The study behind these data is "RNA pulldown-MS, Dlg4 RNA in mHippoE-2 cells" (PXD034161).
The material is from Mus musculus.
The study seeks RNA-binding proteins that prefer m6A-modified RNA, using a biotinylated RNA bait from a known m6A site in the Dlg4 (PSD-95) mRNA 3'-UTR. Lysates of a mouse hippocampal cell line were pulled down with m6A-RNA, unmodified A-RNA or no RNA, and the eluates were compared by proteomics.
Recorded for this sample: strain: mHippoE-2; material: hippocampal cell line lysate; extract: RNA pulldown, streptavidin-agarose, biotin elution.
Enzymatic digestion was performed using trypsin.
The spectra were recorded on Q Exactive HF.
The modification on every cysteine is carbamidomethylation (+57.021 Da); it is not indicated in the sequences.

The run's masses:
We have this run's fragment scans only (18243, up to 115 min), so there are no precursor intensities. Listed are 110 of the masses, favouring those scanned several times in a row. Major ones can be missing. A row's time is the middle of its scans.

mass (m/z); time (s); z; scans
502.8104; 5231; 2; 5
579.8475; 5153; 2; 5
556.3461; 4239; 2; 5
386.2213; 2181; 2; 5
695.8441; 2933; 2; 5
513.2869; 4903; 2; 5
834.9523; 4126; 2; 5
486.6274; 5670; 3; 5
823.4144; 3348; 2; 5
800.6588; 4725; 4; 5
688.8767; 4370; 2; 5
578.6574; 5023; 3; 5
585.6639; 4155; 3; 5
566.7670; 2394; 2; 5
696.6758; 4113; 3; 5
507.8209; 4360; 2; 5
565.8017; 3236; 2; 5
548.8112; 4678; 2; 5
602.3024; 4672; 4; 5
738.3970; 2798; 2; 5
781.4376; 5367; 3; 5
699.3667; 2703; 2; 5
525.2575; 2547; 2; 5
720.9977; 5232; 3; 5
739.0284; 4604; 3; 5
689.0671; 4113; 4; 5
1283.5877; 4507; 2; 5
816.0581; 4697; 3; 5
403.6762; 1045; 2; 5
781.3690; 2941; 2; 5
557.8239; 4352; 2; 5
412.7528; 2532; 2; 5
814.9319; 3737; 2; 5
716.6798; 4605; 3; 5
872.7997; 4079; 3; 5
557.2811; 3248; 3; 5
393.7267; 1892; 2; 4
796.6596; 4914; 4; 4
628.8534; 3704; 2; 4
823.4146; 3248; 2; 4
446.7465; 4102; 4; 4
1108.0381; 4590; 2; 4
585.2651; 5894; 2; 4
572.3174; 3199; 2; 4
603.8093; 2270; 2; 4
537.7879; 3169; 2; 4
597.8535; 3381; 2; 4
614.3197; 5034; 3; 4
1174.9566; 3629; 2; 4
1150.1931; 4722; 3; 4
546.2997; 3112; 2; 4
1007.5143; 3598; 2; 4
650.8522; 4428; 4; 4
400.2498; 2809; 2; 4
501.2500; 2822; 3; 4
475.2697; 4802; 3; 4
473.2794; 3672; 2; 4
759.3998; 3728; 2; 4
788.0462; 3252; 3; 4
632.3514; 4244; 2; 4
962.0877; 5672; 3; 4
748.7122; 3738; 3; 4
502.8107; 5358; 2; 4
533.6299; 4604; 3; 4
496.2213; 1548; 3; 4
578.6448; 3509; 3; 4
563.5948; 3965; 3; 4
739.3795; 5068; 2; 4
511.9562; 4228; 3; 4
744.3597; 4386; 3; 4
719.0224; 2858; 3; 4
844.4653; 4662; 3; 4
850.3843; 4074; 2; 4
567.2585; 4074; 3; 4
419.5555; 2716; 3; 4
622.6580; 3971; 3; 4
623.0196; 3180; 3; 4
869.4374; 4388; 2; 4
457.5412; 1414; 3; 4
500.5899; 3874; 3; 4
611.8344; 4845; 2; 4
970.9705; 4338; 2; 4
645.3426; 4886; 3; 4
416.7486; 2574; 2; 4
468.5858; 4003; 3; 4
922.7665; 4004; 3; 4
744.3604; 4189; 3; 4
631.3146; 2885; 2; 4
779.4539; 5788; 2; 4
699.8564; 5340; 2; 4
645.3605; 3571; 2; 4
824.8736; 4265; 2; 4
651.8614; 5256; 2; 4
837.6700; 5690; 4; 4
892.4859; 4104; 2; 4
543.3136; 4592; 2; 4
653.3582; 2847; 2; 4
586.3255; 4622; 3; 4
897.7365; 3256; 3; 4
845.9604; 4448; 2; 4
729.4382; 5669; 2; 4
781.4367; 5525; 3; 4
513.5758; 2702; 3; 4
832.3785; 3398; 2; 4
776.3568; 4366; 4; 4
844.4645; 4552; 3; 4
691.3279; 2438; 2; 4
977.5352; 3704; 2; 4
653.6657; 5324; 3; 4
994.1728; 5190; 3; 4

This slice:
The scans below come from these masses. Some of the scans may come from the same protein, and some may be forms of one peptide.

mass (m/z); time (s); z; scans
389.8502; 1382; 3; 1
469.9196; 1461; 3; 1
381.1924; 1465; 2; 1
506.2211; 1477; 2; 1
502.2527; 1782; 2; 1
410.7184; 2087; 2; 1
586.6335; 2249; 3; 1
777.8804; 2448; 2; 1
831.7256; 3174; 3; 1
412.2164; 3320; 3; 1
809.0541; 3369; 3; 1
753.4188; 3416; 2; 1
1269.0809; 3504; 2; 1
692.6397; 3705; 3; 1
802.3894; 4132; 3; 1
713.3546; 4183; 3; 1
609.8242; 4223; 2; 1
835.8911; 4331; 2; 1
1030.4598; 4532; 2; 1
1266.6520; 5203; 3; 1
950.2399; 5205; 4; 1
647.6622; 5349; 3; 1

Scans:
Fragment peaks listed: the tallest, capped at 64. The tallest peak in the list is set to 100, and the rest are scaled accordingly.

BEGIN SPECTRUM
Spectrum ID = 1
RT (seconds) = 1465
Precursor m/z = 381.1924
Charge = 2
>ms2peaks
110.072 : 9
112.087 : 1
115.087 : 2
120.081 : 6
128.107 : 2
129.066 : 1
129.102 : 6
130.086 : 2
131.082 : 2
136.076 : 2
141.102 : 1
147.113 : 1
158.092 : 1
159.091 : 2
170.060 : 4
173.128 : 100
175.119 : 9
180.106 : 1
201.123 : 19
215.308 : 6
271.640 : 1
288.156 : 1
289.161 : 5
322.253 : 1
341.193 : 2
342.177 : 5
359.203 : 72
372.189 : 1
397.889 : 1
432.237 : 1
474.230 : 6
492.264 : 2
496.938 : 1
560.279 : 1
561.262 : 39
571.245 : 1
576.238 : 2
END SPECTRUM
Marked peaks: Imm-R-NH3 112.087; y_1-NH3 158.092; a_2 173.128; y_1 175.119; b_2 201.123; b_3 288.156; y_3-H2O 341.193; y_3-NH3 342.177; y_3 359.203; precursor-H2O 2+ 372.189; y_4 474.230; y_5 561.262
Sequences that fit:
* SLSDPSR [95%]

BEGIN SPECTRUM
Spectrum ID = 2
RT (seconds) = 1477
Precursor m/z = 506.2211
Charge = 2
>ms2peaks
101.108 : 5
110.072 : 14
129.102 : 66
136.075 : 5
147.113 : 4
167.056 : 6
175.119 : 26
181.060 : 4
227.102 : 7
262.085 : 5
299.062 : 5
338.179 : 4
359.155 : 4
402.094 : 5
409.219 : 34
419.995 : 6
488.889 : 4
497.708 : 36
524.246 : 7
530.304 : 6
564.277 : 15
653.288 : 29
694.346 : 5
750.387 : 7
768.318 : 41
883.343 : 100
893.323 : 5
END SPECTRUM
Marked peaks: a_1 101.108; y_1 175.119; b_2-NH3 227.102; b_3 359.155; y_3 409.219; precursor-NH3 2+ 497.708; y_4 524.246; y_5 653.288; y_6 768.318; y_7 883.343
Sequences that fit:
* KDDEDSFR [99%]

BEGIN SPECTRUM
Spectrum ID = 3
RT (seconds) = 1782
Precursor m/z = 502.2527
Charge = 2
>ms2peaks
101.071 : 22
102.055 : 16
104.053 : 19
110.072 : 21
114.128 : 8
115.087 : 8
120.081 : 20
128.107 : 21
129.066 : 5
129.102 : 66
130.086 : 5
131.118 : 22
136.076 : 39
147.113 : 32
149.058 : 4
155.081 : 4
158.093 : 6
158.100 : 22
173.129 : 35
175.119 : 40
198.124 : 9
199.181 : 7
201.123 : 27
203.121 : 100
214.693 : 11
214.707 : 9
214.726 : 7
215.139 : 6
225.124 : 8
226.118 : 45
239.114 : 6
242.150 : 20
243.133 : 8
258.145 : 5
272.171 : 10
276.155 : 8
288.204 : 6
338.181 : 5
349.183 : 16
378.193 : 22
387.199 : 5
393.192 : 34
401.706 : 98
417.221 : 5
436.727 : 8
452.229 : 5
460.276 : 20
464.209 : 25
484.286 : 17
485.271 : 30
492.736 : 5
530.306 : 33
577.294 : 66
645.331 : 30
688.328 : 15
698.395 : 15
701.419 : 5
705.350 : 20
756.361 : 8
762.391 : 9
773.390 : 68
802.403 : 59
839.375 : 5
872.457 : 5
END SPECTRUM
Marked peaks: Imm-Q 101.071; Imm-M 104.053; y_1-NH3 158.093; y_1 175.119; a_2 203.121; y_6-H2O 2+ 378.193; y_6 2+ 387.199; y_3 417.221; y_4 530.306; y_5 645.331; y_6-NH3 756.361; y_6 773.390; y_7 872.457
Sequences that fit:
* MVQDLQNR [95%]
Probable co-eluting peptide: VTPQIDSSR, charge 2, m/z 501.76; its peaks: b_2 201.123; y_3 349.183; y_4 464.209; y_5 577.294; y_6 705.350; y_7 802.403

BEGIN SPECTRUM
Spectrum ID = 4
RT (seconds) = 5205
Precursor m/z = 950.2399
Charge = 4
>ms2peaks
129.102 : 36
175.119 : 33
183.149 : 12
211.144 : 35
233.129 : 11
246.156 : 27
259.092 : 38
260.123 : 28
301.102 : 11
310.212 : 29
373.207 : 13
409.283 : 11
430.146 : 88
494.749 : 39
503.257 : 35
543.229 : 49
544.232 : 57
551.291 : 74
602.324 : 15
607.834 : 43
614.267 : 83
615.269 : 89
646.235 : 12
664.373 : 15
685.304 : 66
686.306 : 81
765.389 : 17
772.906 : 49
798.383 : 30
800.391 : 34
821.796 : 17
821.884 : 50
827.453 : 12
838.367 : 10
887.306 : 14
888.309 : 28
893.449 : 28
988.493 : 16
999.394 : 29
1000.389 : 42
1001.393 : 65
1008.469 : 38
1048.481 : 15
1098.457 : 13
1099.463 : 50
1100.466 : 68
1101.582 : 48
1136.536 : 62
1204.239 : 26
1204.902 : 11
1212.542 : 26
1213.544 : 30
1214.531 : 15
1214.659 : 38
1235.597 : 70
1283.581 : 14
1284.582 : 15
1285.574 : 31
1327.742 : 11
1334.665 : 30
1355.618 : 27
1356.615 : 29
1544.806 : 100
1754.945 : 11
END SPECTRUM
Marked peaks: y_1 175.119; y_2 246.156; b_3 260.123; int(PLV) 310.212; b_4 373.207; int(PLVV) 409.283; b_10 2+ 494.749; y_4 503.257; b_11 2+ 551.291; y_5 602.324; b_12 2+ 607.834; b_13 2+ 664.373; y_6 765.389; y_13 2+ 772.906; y_7 893.449; b_10 988.493; y_8 1008.469; b_11 1101.582; y_9 1136.536; b_12 1214.659; y_10 1235.597; b_13 1327.742; y_11 1334.665; y_13 1544.806; y_15 1754.945
Sequences that fit:
* TSALKPSSSELLLAGSGAEEDPLPLVVQDQYVQEAR [99%]

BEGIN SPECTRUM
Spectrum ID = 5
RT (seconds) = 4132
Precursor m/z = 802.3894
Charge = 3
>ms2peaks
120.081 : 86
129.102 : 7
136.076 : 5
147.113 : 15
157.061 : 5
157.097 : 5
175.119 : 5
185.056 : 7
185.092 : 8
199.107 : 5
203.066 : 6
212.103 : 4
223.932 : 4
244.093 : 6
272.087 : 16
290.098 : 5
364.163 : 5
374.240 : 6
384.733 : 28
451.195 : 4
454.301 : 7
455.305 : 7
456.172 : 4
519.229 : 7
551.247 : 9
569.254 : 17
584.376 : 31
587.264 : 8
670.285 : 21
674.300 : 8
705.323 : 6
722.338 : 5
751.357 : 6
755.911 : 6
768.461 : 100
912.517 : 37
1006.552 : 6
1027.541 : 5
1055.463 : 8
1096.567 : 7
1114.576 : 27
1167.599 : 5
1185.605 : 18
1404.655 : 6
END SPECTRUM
Marked peaks: Imm-F 120.081; y_1-H2O 129.102; y_1 147.113; int(SP-CO) 157.097; b_2-H2O 185.056; int(SP) 185.092; b_2 203.066; int(PN) 212.103; b_3-H2O 272.087; b_3 290.098; y_4 374.240; y_8 2+ 384.733; b_5-H2O 456.172; b_6-H2O 569.254; y_6 584.376; b_6 587.264; b_7 674.300; y_8 768.461; y_10 912.517; y_11 1027.541; b_11-H2O 1055.463; y_12-H2O 1096.567; y_12 1114.576; y_13-H2O 1167.599; y_13 1185.605
Sequences that fit:
* N(deam)SSPSISPNTSFASDGSPSPLGGIK [98%]

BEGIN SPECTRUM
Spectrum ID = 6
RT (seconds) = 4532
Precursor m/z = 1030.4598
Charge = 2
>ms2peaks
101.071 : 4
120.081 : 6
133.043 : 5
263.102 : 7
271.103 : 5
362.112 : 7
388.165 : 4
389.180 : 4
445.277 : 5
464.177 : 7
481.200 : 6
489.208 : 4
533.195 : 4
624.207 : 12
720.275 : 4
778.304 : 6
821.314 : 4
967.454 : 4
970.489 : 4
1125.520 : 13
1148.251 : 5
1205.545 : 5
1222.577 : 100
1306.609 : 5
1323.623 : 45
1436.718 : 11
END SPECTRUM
Marked peaks: Imm-F 120.081; Imm-C(cam) 133.043; b_2 263.102; int(SNC) 362.112; int(NCI) 388.165; y_4 445.277; b_4 464.177; int(NCIT) 489.208; b_5 624.207; b_7-NH3 821.314; y_8 967.454; y_10 1125.520; y_11-NH3 1205.545; y_11 1222.577; y_12-NH3 1306.609; y_12 1323.623; y_13 1436.718
Sequences that fit:
* FDSNCITPGTEFMDNLAK [90%]

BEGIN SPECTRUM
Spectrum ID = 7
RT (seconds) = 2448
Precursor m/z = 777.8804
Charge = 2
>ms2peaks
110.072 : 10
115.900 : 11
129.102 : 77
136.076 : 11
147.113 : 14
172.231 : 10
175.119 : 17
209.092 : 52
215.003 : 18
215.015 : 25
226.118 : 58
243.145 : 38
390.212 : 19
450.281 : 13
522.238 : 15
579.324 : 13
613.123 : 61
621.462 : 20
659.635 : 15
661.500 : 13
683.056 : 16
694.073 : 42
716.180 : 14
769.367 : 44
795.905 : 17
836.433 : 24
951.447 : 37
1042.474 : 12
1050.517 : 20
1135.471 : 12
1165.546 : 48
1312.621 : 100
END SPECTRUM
Marked peaks: y_1 175.119; b_2-NH3 226.118; b_2 243.145; b_3 390.212; y_3 450.281; y_4 579.324; precursor-NH3 2+ 769.367; y_8 951.447; y_9 1050.517; y_10 1165.546; y_11 1312.621
Sequences that fit:
* NKFDVDAADEKFR [99%]

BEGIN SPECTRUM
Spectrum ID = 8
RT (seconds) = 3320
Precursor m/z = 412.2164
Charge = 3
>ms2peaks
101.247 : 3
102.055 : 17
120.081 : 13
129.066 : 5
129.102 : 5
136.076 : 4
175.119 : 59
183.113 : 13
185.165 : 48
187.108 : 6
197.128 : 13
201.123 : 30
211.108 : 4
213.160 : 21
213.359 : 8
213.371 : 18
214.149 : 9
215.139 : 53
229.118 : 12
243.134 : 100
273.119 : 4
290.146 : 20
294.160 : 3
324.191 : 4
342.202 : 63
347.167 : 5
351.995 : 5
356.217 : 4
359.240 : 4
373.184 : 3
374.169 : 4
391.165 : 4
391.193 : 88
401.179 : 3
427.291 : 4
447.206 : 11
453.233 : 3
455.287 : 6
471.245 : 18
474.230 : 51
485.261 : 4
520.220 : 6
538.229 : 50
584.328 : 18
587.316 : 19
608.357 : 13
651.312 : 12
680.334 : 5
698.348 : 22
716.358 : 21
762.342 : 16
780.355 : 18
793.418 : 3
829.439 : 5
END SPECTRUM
Marked peaks: Imm-E 102.055; y_1 175.119; int(VI-CO) 185.165; int(EV-CO) 201.123; int(EV-H2O) 211.108; int(VI) 213.160; a_2 215.139; int(EV) 229.118; b_2 243.134; y_2-NH3 273.119; y_2 290.146; b_3-H2O 324.191; b_3 342.202; int(IEI) 356.217; y_3-H2O 373.184; y_3-NH3 374.169; y_3 391.193; a_4 427.291; b_4 455.287; int(EVIE) 471.245; y_4-CH4SO 474.230; y_4-H2O 520.220; y_4 538.229; b_5 584.328; y_5-CH4SO 587.316; y_5 651.312; y_6-CH4SO 716.358; y_6-H2O 762.342; y_6 780.355; y_7-CH4SO 829.439
Sequences that fit:
* IEVIEIM(ox)TDR [99%]

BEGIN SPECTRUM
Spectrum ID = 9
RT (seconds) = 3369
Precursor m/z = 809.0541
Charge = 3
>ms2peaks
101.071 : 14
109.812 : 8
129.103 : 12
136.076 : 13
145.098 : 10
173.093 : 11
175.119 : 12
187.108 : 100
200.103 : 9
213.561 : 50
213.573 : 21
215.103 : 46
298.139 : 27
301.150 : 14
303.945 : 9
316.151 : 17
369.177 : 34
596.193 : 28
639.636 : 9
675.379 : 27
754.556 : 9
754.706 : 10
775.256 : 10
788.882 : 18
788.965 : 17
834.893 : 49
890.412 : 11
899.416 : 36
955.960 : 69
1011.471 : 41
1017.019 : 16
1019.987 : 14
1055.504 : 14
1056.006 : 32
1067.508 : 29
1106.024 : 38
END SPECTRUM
Marked peaks: Imm-Q 101.071; Imm-Y 136.076; int(TA-CO) 145.098; int(TA) 173.093; y_1 175.119; a_2 187.108; int(AQ) 200.103; b_2 215.103; b_3-H2O 298.139; int(TAQ) 301.150; b_3 316.151; b_4-H2O 369.177; y_6 675.379; y_14 2+ 834.893; y_15-H2O 2+ 890.412; y_15 2+ 899.416; y_16 2+ 955.960; y_17-NH3 2+ 1011.471; y_17 2+ 1019.987; y_18 2+ 1055.504; y_18 2+ isotope 1056.006; y_9 1067.508; y_19 2+ 1106.024
Sequences that fit:
* DVTAQLESEQEKYNDTAQSLR [90%]

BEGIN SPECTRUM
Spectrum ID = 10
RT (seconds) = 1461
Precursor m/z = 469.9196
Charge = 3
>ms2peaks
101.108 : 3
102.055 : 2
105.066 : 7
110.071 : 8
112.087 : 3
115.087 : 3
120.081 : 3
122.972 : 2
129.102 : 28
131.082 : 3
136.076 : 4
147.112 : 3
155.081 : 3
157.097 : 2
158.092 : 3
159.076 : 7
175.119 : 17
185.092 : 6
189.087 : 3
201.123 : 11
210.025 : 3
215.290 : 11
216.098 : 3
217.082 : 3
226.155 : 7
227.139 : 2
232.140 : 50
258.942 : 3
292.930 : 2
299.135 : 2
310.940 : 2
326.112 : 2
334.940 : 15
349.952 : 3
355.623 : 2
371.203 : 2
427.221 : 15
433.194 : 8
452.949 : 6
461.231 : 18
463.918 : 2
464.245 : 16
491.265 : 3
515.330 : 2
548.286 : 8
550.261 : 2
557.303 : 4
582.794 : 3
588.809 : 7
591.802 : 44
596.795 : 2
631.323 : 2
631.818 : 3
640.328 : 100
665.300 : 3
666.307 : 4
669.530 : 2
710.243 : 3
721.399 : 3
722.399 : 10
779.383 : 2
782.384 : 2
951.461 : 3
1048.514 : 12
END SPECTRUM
Marked peaks: a_1 101.108; b_2-NH3 2+ 105.066; Imm-R-NH3 112.087; int(GP) 155.081; b_3 2+ 157.097; y_1-NH3 158.092; y_1 175.119; int(PS) 185.092; b_2 226.155; y_2 232.140; int(PSGG) 299.135; y_13 3+ 427.221; precursor-H2O 3+ 463.918; precursor-NH3 3+ 464.245; y_9 2+ 491.265; y_11 2+ 548.286; y_5 557.303; y_12-H2O 2+ 582.794; b_12 2+ 588.809; y_12 2+ 591.802; y_13-H2O 2+ 631.323; y_13-NH3 2+ 631.818; y_13 2+ 640.328
Sequences that fit:
* KPSGGPGNRPLDGR [99%]

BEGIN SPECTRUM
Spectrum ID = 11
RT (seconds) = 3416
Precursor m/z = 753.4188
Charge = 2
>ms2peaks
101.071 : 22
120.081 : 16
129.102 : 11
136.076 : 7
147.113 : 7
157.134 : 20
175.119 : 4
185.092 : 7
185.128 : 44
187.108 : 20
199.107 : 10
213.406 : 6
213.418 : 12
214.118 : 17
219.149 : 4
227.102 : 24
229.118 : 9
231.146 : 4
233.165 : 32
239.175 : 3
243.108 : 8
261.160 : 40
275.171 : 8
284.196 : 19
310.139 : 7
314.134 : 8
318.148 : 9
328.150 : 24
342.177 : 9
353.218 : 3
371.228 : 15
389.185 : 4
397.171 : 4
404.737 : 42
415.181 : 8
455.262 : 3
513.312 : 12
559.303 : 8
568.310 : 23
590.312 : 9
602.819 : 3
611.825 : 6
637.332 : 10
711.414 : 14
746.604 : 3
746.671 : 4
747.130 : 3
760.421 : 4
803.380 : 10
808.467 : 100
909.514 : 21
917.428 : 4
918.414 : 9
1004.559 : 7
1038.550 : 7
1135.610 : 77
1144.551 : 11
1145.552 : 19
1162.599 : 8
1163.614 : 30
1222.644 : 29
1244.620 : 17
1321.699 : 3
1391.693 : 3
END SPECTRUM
Marked peaks: a_2 157.134; y_1 175.119; int(SP) 185.092; b_2 185.128; int(VS) 187.108; int(TP) 199.107; int(PE) 227.102; b_3 284.196; int(PET-H2O) 310.139; int(SPE) 314.134; int(PET) 328.150; b_4-H2O 353.218; b_4 371.228; y_8 2+ 404.737; int(SPET) 415.181; y_9 2+ 455.262; y_5 513.312; y_11-H2O 2+ 559.303; y_11 2+ 568.310; y_12-H2O 2+ 602.819; y_12 2+ 611.825; y_7 711.414; y_8 808.467; y_9 909.514; y_10 1038.550; y_11 1135.610; y_12 1222.644; y_13 1321.699
Sequences that fit:
* ALVSPETPPTPGALR [99%]

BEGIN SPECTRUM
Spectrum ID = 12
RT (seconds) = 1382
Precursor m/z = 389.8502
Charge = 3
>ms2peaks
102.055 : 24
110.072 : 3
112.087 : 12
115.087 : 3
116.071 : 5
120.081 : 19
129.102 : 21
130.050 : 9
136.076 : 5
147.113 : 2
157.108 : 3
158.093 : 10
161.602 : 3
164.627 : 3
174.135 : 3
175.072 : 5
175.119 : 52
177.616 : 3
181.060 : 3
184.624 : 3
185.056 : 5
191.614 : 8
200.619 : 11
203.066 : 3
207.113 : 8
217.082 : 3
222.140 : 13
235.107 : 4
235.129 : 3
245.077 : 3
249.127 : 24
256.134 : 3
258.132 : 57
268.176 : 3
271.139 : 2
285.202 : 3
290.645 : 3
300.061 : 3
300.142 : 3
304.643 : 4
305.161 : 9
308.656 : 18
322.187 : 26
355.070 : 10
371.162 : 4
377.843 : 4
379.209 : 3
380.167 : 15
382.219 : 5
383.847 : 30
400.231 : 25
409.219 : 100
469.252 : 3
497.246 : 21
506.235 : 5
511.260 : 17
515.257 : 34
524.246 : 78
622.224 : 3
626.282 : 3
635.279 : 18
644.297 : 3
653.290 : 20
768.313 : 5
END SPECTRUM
Relative to scan 2, this peptide measures about 156.10 Da heavier. The peaks in common include scan 2's y_1, y_3, y_4, y_5 and y_6. Moved by the same mass: scan 2's b_3 to 515.257 (b_4 here).
Marked peaks: Imm-E 102.055; Imm-R-NH3 112.087; Imm-F 120.081; y_1-H2O 157.108; y_1-NH3 158.093; int(DS-CO) 175.072; y_1 175.119; int(DS-H2O) 185.056; b_3-H2O 2+ 191.614; b_3 2+ 200.619; int(DS) 203.066; int(SF-CO) 207.113; int(DE-CO) 217.082; int(SF) 235.107; int(DE) 245.077; b_4-H2O 2+ 249.127; b_4 2+ 258.132; b_2-NH3 268.176; b_2 285.202; y_2-NH3 305.161; y_2 322.187; b_6-H2O 2+ 371.162; b_6 2+ 380.167; b_3-H2O 382.219; precursor-H2O 3+ 383.847; b_3 400.231; y_3 409.219; b_4-H2O 497.246; y_4-H2O 506.235; b_4 515.257; y_4 524.246; b_5-H2O 626.282; y_5-H2O 635.279; b_5 644.297; y_5 653.290; y_6 768.313
Sequences that fit:
* RKDDEDSFR [99%]

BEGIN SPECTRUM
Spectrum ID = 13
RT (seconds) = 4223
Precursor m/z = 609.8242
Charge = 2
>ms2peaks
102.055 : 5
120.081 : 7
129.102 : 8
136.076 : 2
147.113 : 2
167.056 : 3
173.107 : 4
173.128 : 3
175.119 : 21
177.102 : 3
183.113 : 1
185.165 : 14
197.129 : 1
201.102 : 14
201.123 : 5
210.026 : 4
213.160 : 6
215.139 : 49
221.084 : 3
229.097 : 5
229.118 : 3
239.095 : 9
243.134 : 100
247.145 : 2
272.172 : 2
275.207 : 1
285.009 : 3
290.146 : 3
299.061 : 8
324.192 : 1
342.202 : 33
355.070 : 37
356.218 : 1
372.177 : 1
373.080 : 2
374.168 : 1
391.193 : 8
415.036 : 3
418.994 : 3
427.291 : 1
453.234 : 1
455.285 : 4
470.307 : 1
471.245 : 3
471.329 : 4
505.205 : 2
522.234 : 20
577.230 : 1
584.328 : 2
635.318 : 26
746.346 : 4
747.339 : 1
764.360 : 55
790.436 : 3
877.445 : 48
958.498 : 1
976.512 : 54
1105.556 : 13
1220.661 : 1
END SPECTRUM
Compared with scan 8, the neutral mass is about 15.99 Da lighter. Recurring here: scan 8's b_2, b_3, b_4, b_5, y_1, y_2 and y_3. Shifted by that mass: that scan's y_4 to 522.234, y_5 to 635.318, y_6 to 764.360.
Marked peaks: Imm-E 102.055; y_1 175.119; int(VI-CO) 185.165; int(EV-CO) 201.123; int(VI) 213.160; a_2 215.139; int(EV) 229.118; b_2 243.134; y_2 290.146; b_3-H2O 324.192; b_3 342.202; int(IEI) 356.218; y_3-NH3 374.168; y_3 391.193; a_4 427.291; b_4 455.285; int(EVIE) 471.245; y_4-NH3 505.205; y_4 522.234; b_5 584.328; y_5 635.318; y_6-H2O 746.346; y_6-NH3 747.339; y_6 764.360; y_7 877.445; y_8-H2O 958.498; y_8 976.512; y_9 1105.556
Sequences that fit:
* IEVIEIMTDR [99%]

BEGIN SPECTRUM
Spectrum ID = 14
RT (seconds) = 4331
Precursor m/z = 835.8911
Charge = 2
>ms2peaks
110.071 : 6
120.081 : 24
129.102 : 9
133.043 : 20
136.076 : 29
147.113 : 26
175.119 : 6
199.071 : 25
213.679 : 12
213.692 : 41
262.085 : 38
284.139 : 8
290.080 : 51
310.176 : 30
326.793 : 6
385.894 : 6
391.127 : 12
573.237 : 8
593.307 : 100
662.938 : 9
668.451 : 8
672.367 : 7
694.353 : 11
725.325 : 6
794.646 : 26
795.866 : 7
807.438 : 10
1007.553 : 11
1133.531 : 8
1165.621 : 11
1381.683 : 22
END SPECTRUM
Marked peaks: y_1-H2O 129.102; a_1 133.043; Imm-Y 136.076; y_1 147.113; a_2 262.085; int(PW) 284.139; b_2 290.080; y_2 310.176; b_3 391.127; y_4 593.307; y_5 694.353; y_6 807.438; y_8 1007.553; y_10 1165.621
Sequences that fit:
* CETDGTSILTPWYK [99%]

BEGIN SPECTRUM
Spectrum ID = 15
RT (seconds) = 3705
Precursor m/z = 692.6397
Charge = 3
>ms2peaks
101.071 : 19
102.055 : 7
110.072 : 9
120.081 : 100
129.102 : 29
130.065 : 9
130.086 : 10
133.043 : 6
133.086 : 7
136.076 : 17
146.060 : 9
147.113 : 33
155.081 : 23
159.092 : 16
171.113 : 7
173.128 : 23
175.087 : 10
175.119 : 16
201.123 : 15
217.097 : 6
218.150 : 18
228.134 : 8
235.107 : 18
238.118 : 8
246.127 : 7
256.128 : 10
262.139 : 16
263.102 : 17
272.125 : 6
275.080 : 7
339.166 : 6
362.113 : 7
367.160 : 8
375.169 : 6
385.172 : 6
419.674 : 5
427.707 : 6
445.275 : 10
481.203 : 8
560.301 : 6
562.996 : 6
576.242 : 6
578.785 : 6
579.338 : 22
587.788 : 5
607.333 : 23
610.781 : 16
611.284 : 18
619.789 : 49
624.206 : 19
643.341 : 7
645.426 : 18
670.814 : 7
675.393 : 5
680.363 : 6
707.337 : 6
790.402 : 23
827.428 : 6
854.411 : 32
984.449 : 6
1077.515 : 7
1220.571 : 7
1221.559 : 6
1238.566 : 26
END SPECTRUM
Compared with scan 6, the neutral mass is about 15.99 Da heavier. The peaks in common include that scan's b_2, b_5 and y_4. Shifted by that mass: scan 6's y_11 to 1238.566.
Marked peaks: Imm-E 102.055; Imm-F 120.081; y_1-H2O 129.102; y_1-NH3 130.086; Imm-C(cam) 133.043; y_1 147.113; int(PG) 155.081; y_2-NH3 201.123; y_2 218.150; int(NL) 228.134; a_2 235.107; int(TPG-H2O) 238.118; int(TPG) 256.128; b_2 263.102; int(NC) 275.080; int(SNC) 362.113; int(CIT) 375.169; int(PGTE) 385.172; y_7 2+ 427.707; y_4 445.275; y_5 560.301; y_11-CH4SO 2+ 587.788; y_11-H2O 2+ 610.781; y_11-H2O 2+ isotope 611.284; y_11 2+ 619.789; b_5 624.206; y_6-CH4SO 643.341; y_6 707.337; y_7-CH4SO 790.402; y_7 854.411; y_10-CH4SO 1077.515; y_11-H2O 1220.571; y_11 1238.566
Sequences that fit:
* FDSNCITPGTEFM(ox)DNLAK [99%]

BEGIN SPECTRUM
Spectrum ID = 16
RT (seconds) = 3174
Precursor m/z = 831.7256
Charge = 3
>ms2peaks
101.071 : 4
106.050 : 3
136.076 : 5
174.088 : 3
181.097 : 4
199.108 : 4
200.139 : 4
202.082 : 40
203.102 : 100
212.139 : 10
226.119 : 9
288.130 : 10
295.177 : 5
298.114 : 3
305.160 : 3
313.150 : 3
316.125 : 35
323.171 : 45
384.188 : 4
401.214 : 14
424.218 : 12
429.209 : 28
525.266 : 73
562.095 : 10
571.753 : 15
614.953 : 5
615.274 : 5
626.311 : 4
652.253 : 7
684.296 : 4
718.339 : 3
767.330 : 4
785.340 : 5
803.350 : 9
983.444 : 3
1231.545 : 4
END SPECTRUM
Marked peaks: none
Sequences that fit: no peptide assigned

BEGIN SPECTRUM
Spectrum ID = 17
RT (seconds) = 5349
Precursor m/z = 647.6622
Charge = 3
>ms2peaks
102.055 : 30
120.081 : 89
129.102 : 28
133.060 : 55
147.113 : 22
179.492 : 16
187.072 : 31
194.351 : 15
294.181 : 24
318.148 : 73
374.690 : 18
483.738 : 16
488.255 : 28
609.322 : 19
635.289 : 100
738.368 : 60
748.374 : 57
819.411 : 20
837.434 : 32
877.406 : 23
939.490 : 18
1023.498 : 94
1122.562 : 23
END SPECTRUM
Marked peaks: Imm-E 102.055; Imm-F 120.081; y_1-H2O 129.102; y_1 147.113; int(GE) 187.072; y_2 294.181; y_8 2+ 483.738; b_4 488.255; y_5 609.322; b_5 635.289; y_6 738.368; b_6 748.374; b_7 819.411; y_7 837.434; y_9 1023.498; y_10 1122.562
Sequences that fit:
* VQM(ox)IM(ox)LAVGEVEDSIFK [99%]

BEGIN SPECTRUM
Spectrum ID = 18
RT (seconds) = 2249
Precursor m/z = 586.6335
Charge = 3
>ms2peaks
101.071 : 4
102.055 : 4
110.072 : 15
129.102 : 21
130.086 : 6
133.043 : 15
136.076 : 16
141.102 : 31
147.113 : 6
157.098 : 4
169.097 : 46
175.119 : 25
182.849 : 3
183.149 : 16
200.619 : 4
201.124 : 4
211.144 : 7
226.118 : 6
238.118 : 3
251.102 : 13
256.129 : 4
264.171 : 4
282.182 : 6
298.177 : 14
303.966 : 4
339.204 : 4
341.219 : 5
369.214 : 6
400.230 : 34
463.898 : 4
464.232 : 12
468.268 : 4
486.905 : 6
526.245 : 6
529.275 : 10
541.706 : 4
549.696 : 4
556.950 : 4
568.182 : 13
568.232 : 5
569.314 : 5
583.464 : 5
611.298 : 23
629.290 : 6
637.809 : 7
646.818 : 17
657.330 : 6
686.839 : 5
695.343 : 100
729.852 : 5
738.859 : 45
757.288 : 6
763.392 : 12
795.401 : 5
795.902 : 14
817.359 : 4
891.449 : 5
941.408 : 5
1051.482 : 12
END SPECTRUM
Marked peaks: Imm-Q 101.071; Imm-H 110.072; Imm-C(cam) 133.043; a_2 141.102; b_2 169.097; y_1 175.119; int(PL-CO) 183.149; int(LS) 201.124; int(PL) 211.144; int(PAG) 226.118; int(SPA-H2O) 238.118; int(SPA) 256.129; b_3-H2O 264.171; b_3 282.182; int(PLS) 298.177; int(PAGL) 339.204; a_4 341.219; b_4 369.214; y_4 468.268; y_9 2+ 526.245; y_5 569.314; y_11 2+ 611.298; y_12-H2O 2+ 637.809; y_12 2+ 646.818; y_13 2+ 695.343; y_14-H2O 2+ 729.852; y_14 2+ 738.859; y_7 763.392; y_15 2+ 795.401; y_8 891.449; y_9 1051.482
Sequences that fit:
* APLSPAGLCQGHTGHVR [99%]

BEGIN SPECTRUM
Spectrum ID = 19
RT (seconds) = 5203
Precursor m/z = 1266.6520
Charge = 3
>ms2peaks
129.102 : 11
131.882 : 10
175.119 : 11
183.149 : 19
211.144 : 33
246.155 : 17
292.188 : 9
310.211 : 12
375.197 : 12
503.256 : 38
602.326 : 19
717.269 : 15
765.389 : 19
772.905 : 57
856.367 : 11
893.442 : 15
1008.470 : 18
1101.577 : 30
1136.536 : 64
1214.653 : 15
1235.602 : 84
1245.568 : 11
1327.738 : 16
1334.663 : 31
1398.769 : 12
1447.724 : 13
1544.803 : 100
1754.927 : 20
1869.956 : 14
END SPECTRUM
Same neutral mass as scan 4, in a different charge state and at about the same time. The peaks in common include that scan's y_7, y_8, y_9, y_10, y_11, y_13, y_13 2+ and y_15.
Marked peaks: y_1 175.119; int(PL-CO) 183.149; int(PL) 211.144; y_2 246.155; int(PLV) 310.211; y_3 375.197; y_4 503.256; y_5 602.326; y_6 765.389; y_13 2+ 772.905; y_7 893.442; y_8 1008.470; b_11 1101.577; y_9 1136.536; b_12 1214.653; y_10 1235.602; b_13 1327.738; y_11 1334.663; b_14 1398.769; y_13 1544.803; y_15 1754.927; y_16 1869.956
Sequences that fit:
* TSALKPSSSELLLAGSGAEEDPLPLVVQDQYVQEAR [99%]

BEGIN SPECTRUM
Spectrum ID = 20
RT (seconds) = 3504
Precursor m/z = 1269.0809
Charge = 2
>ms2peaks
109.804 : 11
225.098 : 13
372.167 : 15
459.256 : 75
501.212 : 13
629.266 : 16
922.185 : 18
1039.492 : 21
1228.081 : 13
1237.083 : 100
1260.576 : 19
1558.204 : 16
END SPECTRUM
Marked peaks: b_2 225.098; b_3 372.167; y_4 459.256; b_4 501.212; b_5 629.266; precursor-CH4SO 2+ 1237.083; precursor-NH3 2+ 1260.576
Sequences that fit:
* SHFEQWGTLTDCVVM(ox)RDPNTK [90%]

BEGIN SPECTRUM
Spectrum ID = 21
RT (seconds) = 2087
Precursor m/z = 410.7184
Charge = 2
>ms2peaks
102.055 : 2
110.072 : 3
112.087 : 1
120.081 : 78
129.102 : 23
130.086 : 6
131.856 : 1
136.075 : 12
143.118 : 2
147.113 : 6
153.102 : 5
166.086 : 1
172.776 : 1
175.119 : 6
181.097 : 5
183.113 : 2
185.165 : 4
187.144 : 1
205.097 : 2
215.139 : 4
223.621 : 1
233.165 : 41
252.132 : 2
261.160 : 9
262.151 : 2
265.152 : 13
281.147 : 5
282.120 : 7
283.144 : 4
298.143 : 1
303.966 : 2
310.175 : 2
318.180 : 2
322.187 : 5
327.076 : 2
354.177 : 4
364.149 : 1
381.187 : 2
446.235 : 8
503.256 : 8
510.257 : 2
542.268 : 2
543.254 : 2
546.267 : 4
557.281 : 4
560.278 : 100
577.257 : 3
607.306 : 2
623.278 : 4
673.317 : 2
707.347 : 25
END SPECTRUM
Marked peaks: Imm-R-NH3 112.087; Imm-F 120.081; y_1 175.119; int(FG) 205.097; y_4 2+ 223.621; a_2 233.165; y_5 2+ 252.132; b_2 261.160; y_2 262.151; b_3 318.180; y_7 2+ 354.177; y_4 446.235; y_5 503.256; y_6-H2O 542.268; y_6-NH3 543.254; y_6 560.278; y_7 707.347
Sequences that fit:
* LFGGPSSR [99%]

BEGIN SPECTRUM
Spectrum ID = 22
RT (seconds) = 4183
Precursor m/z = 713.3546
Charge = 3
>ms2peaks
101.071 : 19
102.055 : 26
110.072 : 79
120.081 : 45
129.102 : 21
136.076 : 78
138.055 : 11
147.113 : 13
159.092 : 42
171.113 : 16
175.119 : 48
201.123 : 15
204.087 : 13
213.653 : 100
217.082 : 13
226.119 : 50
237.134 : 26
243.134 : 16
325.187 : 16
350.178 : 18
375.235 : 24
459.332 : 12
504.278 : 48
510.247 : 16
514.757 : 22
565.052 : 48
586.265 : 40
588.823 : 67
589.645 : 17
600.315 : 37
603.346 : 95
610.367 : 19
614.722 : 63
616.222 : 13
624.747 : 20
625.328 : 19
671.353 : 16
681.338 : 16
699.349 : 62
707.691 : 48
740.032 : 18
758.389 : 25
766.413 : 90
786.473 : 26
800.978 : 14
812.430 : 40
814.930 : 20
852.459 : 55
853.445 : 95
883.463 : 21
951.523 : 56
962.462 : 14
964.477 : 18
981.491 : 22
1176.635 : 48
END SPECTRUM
Marked peaks: Imm-Q 101.071; Imm-E 102.055; Imm-H 110.072; Imm-Y 136.076; y_1 175.119; int(VT) 201.123; int(DT) 217.082; b_2 237.134; b_6 2+ 350.178; y_3 375.235; y_4 504.278; b_9 2+ 514.757; b_5 586.265; y_5 603.346; a_6 671.353; b_6-H2O 681.338; b_6 699.349; y_6 766.413; b_7 812.430; y_7 853.445; y_8-NH3 964.477; y_8 981.491
Sequences that fit:
* HVTM(ox)TLLDTEQSYVESLR [99%]
Probable co-eluting peptide: WSVHIAMHPQVNIYSVTR, charge 3, m/z 713.37; its peaks: b_4 510.247; y_5 625.328; y_7 852.459; y_8 951.523; b_8 962.462; y_10 1176.635

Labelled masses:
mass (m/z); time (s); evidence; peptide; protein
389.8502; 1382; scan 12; RKDDEDSFR; Xrn2
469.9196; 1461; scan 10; KPSGGPGNRPLDGR; Arhgef17
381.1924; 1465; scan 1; SLSDPSR; Arhgef17
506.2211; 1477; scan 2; KDDEDSFR; Xrn2
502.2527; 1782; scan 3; MVQDLQNR; Hmmr
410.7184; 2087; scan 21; LFGGPSSR; Arhgef17
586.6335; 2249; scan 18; APLSPAGLCQGHTGHVR; Arhgef17
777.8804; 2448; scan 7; NKFDVDAADEKFR; Xrn2
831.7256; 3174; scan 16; no label; -
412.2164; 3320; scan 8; IEVIEIM(ox)TDR; Hnrnpa1
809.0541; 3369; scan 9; DVTAQLESEQEKYNDTAQSLR; Hmmr
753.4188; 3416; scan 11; ALVSPETPPTPGALR; Arhgef17
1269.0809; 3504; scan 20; SHFEQWGTLTDCVVM(ox)RDPNTK; Hnrnpa1
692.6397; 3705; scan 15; FDSNCITPGTEFM(ox)DNLAK; Xrn2
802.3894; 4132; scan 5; N(deam)SSPSISPNTSFASDGSPSPLGGIK; Xrn2
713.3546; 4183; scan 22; HVTM(ox)TLLDTEQSYVESLR; Arhgef17
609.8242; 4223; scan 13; IEVIEIMTDR; Hnrnpa1
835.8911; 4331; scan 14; CETDGTSILTPWYK; Ncbp1
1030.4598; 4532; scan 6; FDSNCITPGTEFMDNLAK; Xrn2
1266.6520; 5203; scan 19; TSALKPSSSELLLAGSGAEEDPLPLVVQDQYVQEAR; Arhgef17
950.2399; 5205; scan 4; TSALKPSSSELLLAGSGAEEDPLPLVVQDQYVQEAR; Arhgef17
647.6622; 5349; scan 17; VQM(ox)IM(ox)LAVGEVEDSIFK; Xrn2

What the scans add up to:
- Scans 1, 4, 10, 11, 18, 19, 21 and 22: 7 peptides of Rho guanine nucleotide exchange factor 17 (Arhgef17, Q80U35). These scans cover residues 132-139, 484-497, 553-588, 686-700, 820-826, 1062-1079 and 1952-1968 of its 2057 residues.
- Scans 2, 5, 6, 7, 12, 15 and 17: 6 peptides of 5'-3' exoribonuclease 2 (Xrn2, Q9DBR1). These scans cover residues 155-172, 389-405, 407-415, 469-493 and 523-535 of its 951 residues.
- Scans 3 and 9: 2 peptides of Hyaluronan mediated motility receptor (Hmmr, Q00547). These scans cover residues 475-495 and 595-602 of its 794 residues.
- Scans 8, 13 and 20: 2 peptides of Heterogeneous nuclear ribonucleoprotein A1 (Hnrnpa1, P49312). These scans cover residues 32-52 and 131-140 of its 320 residues.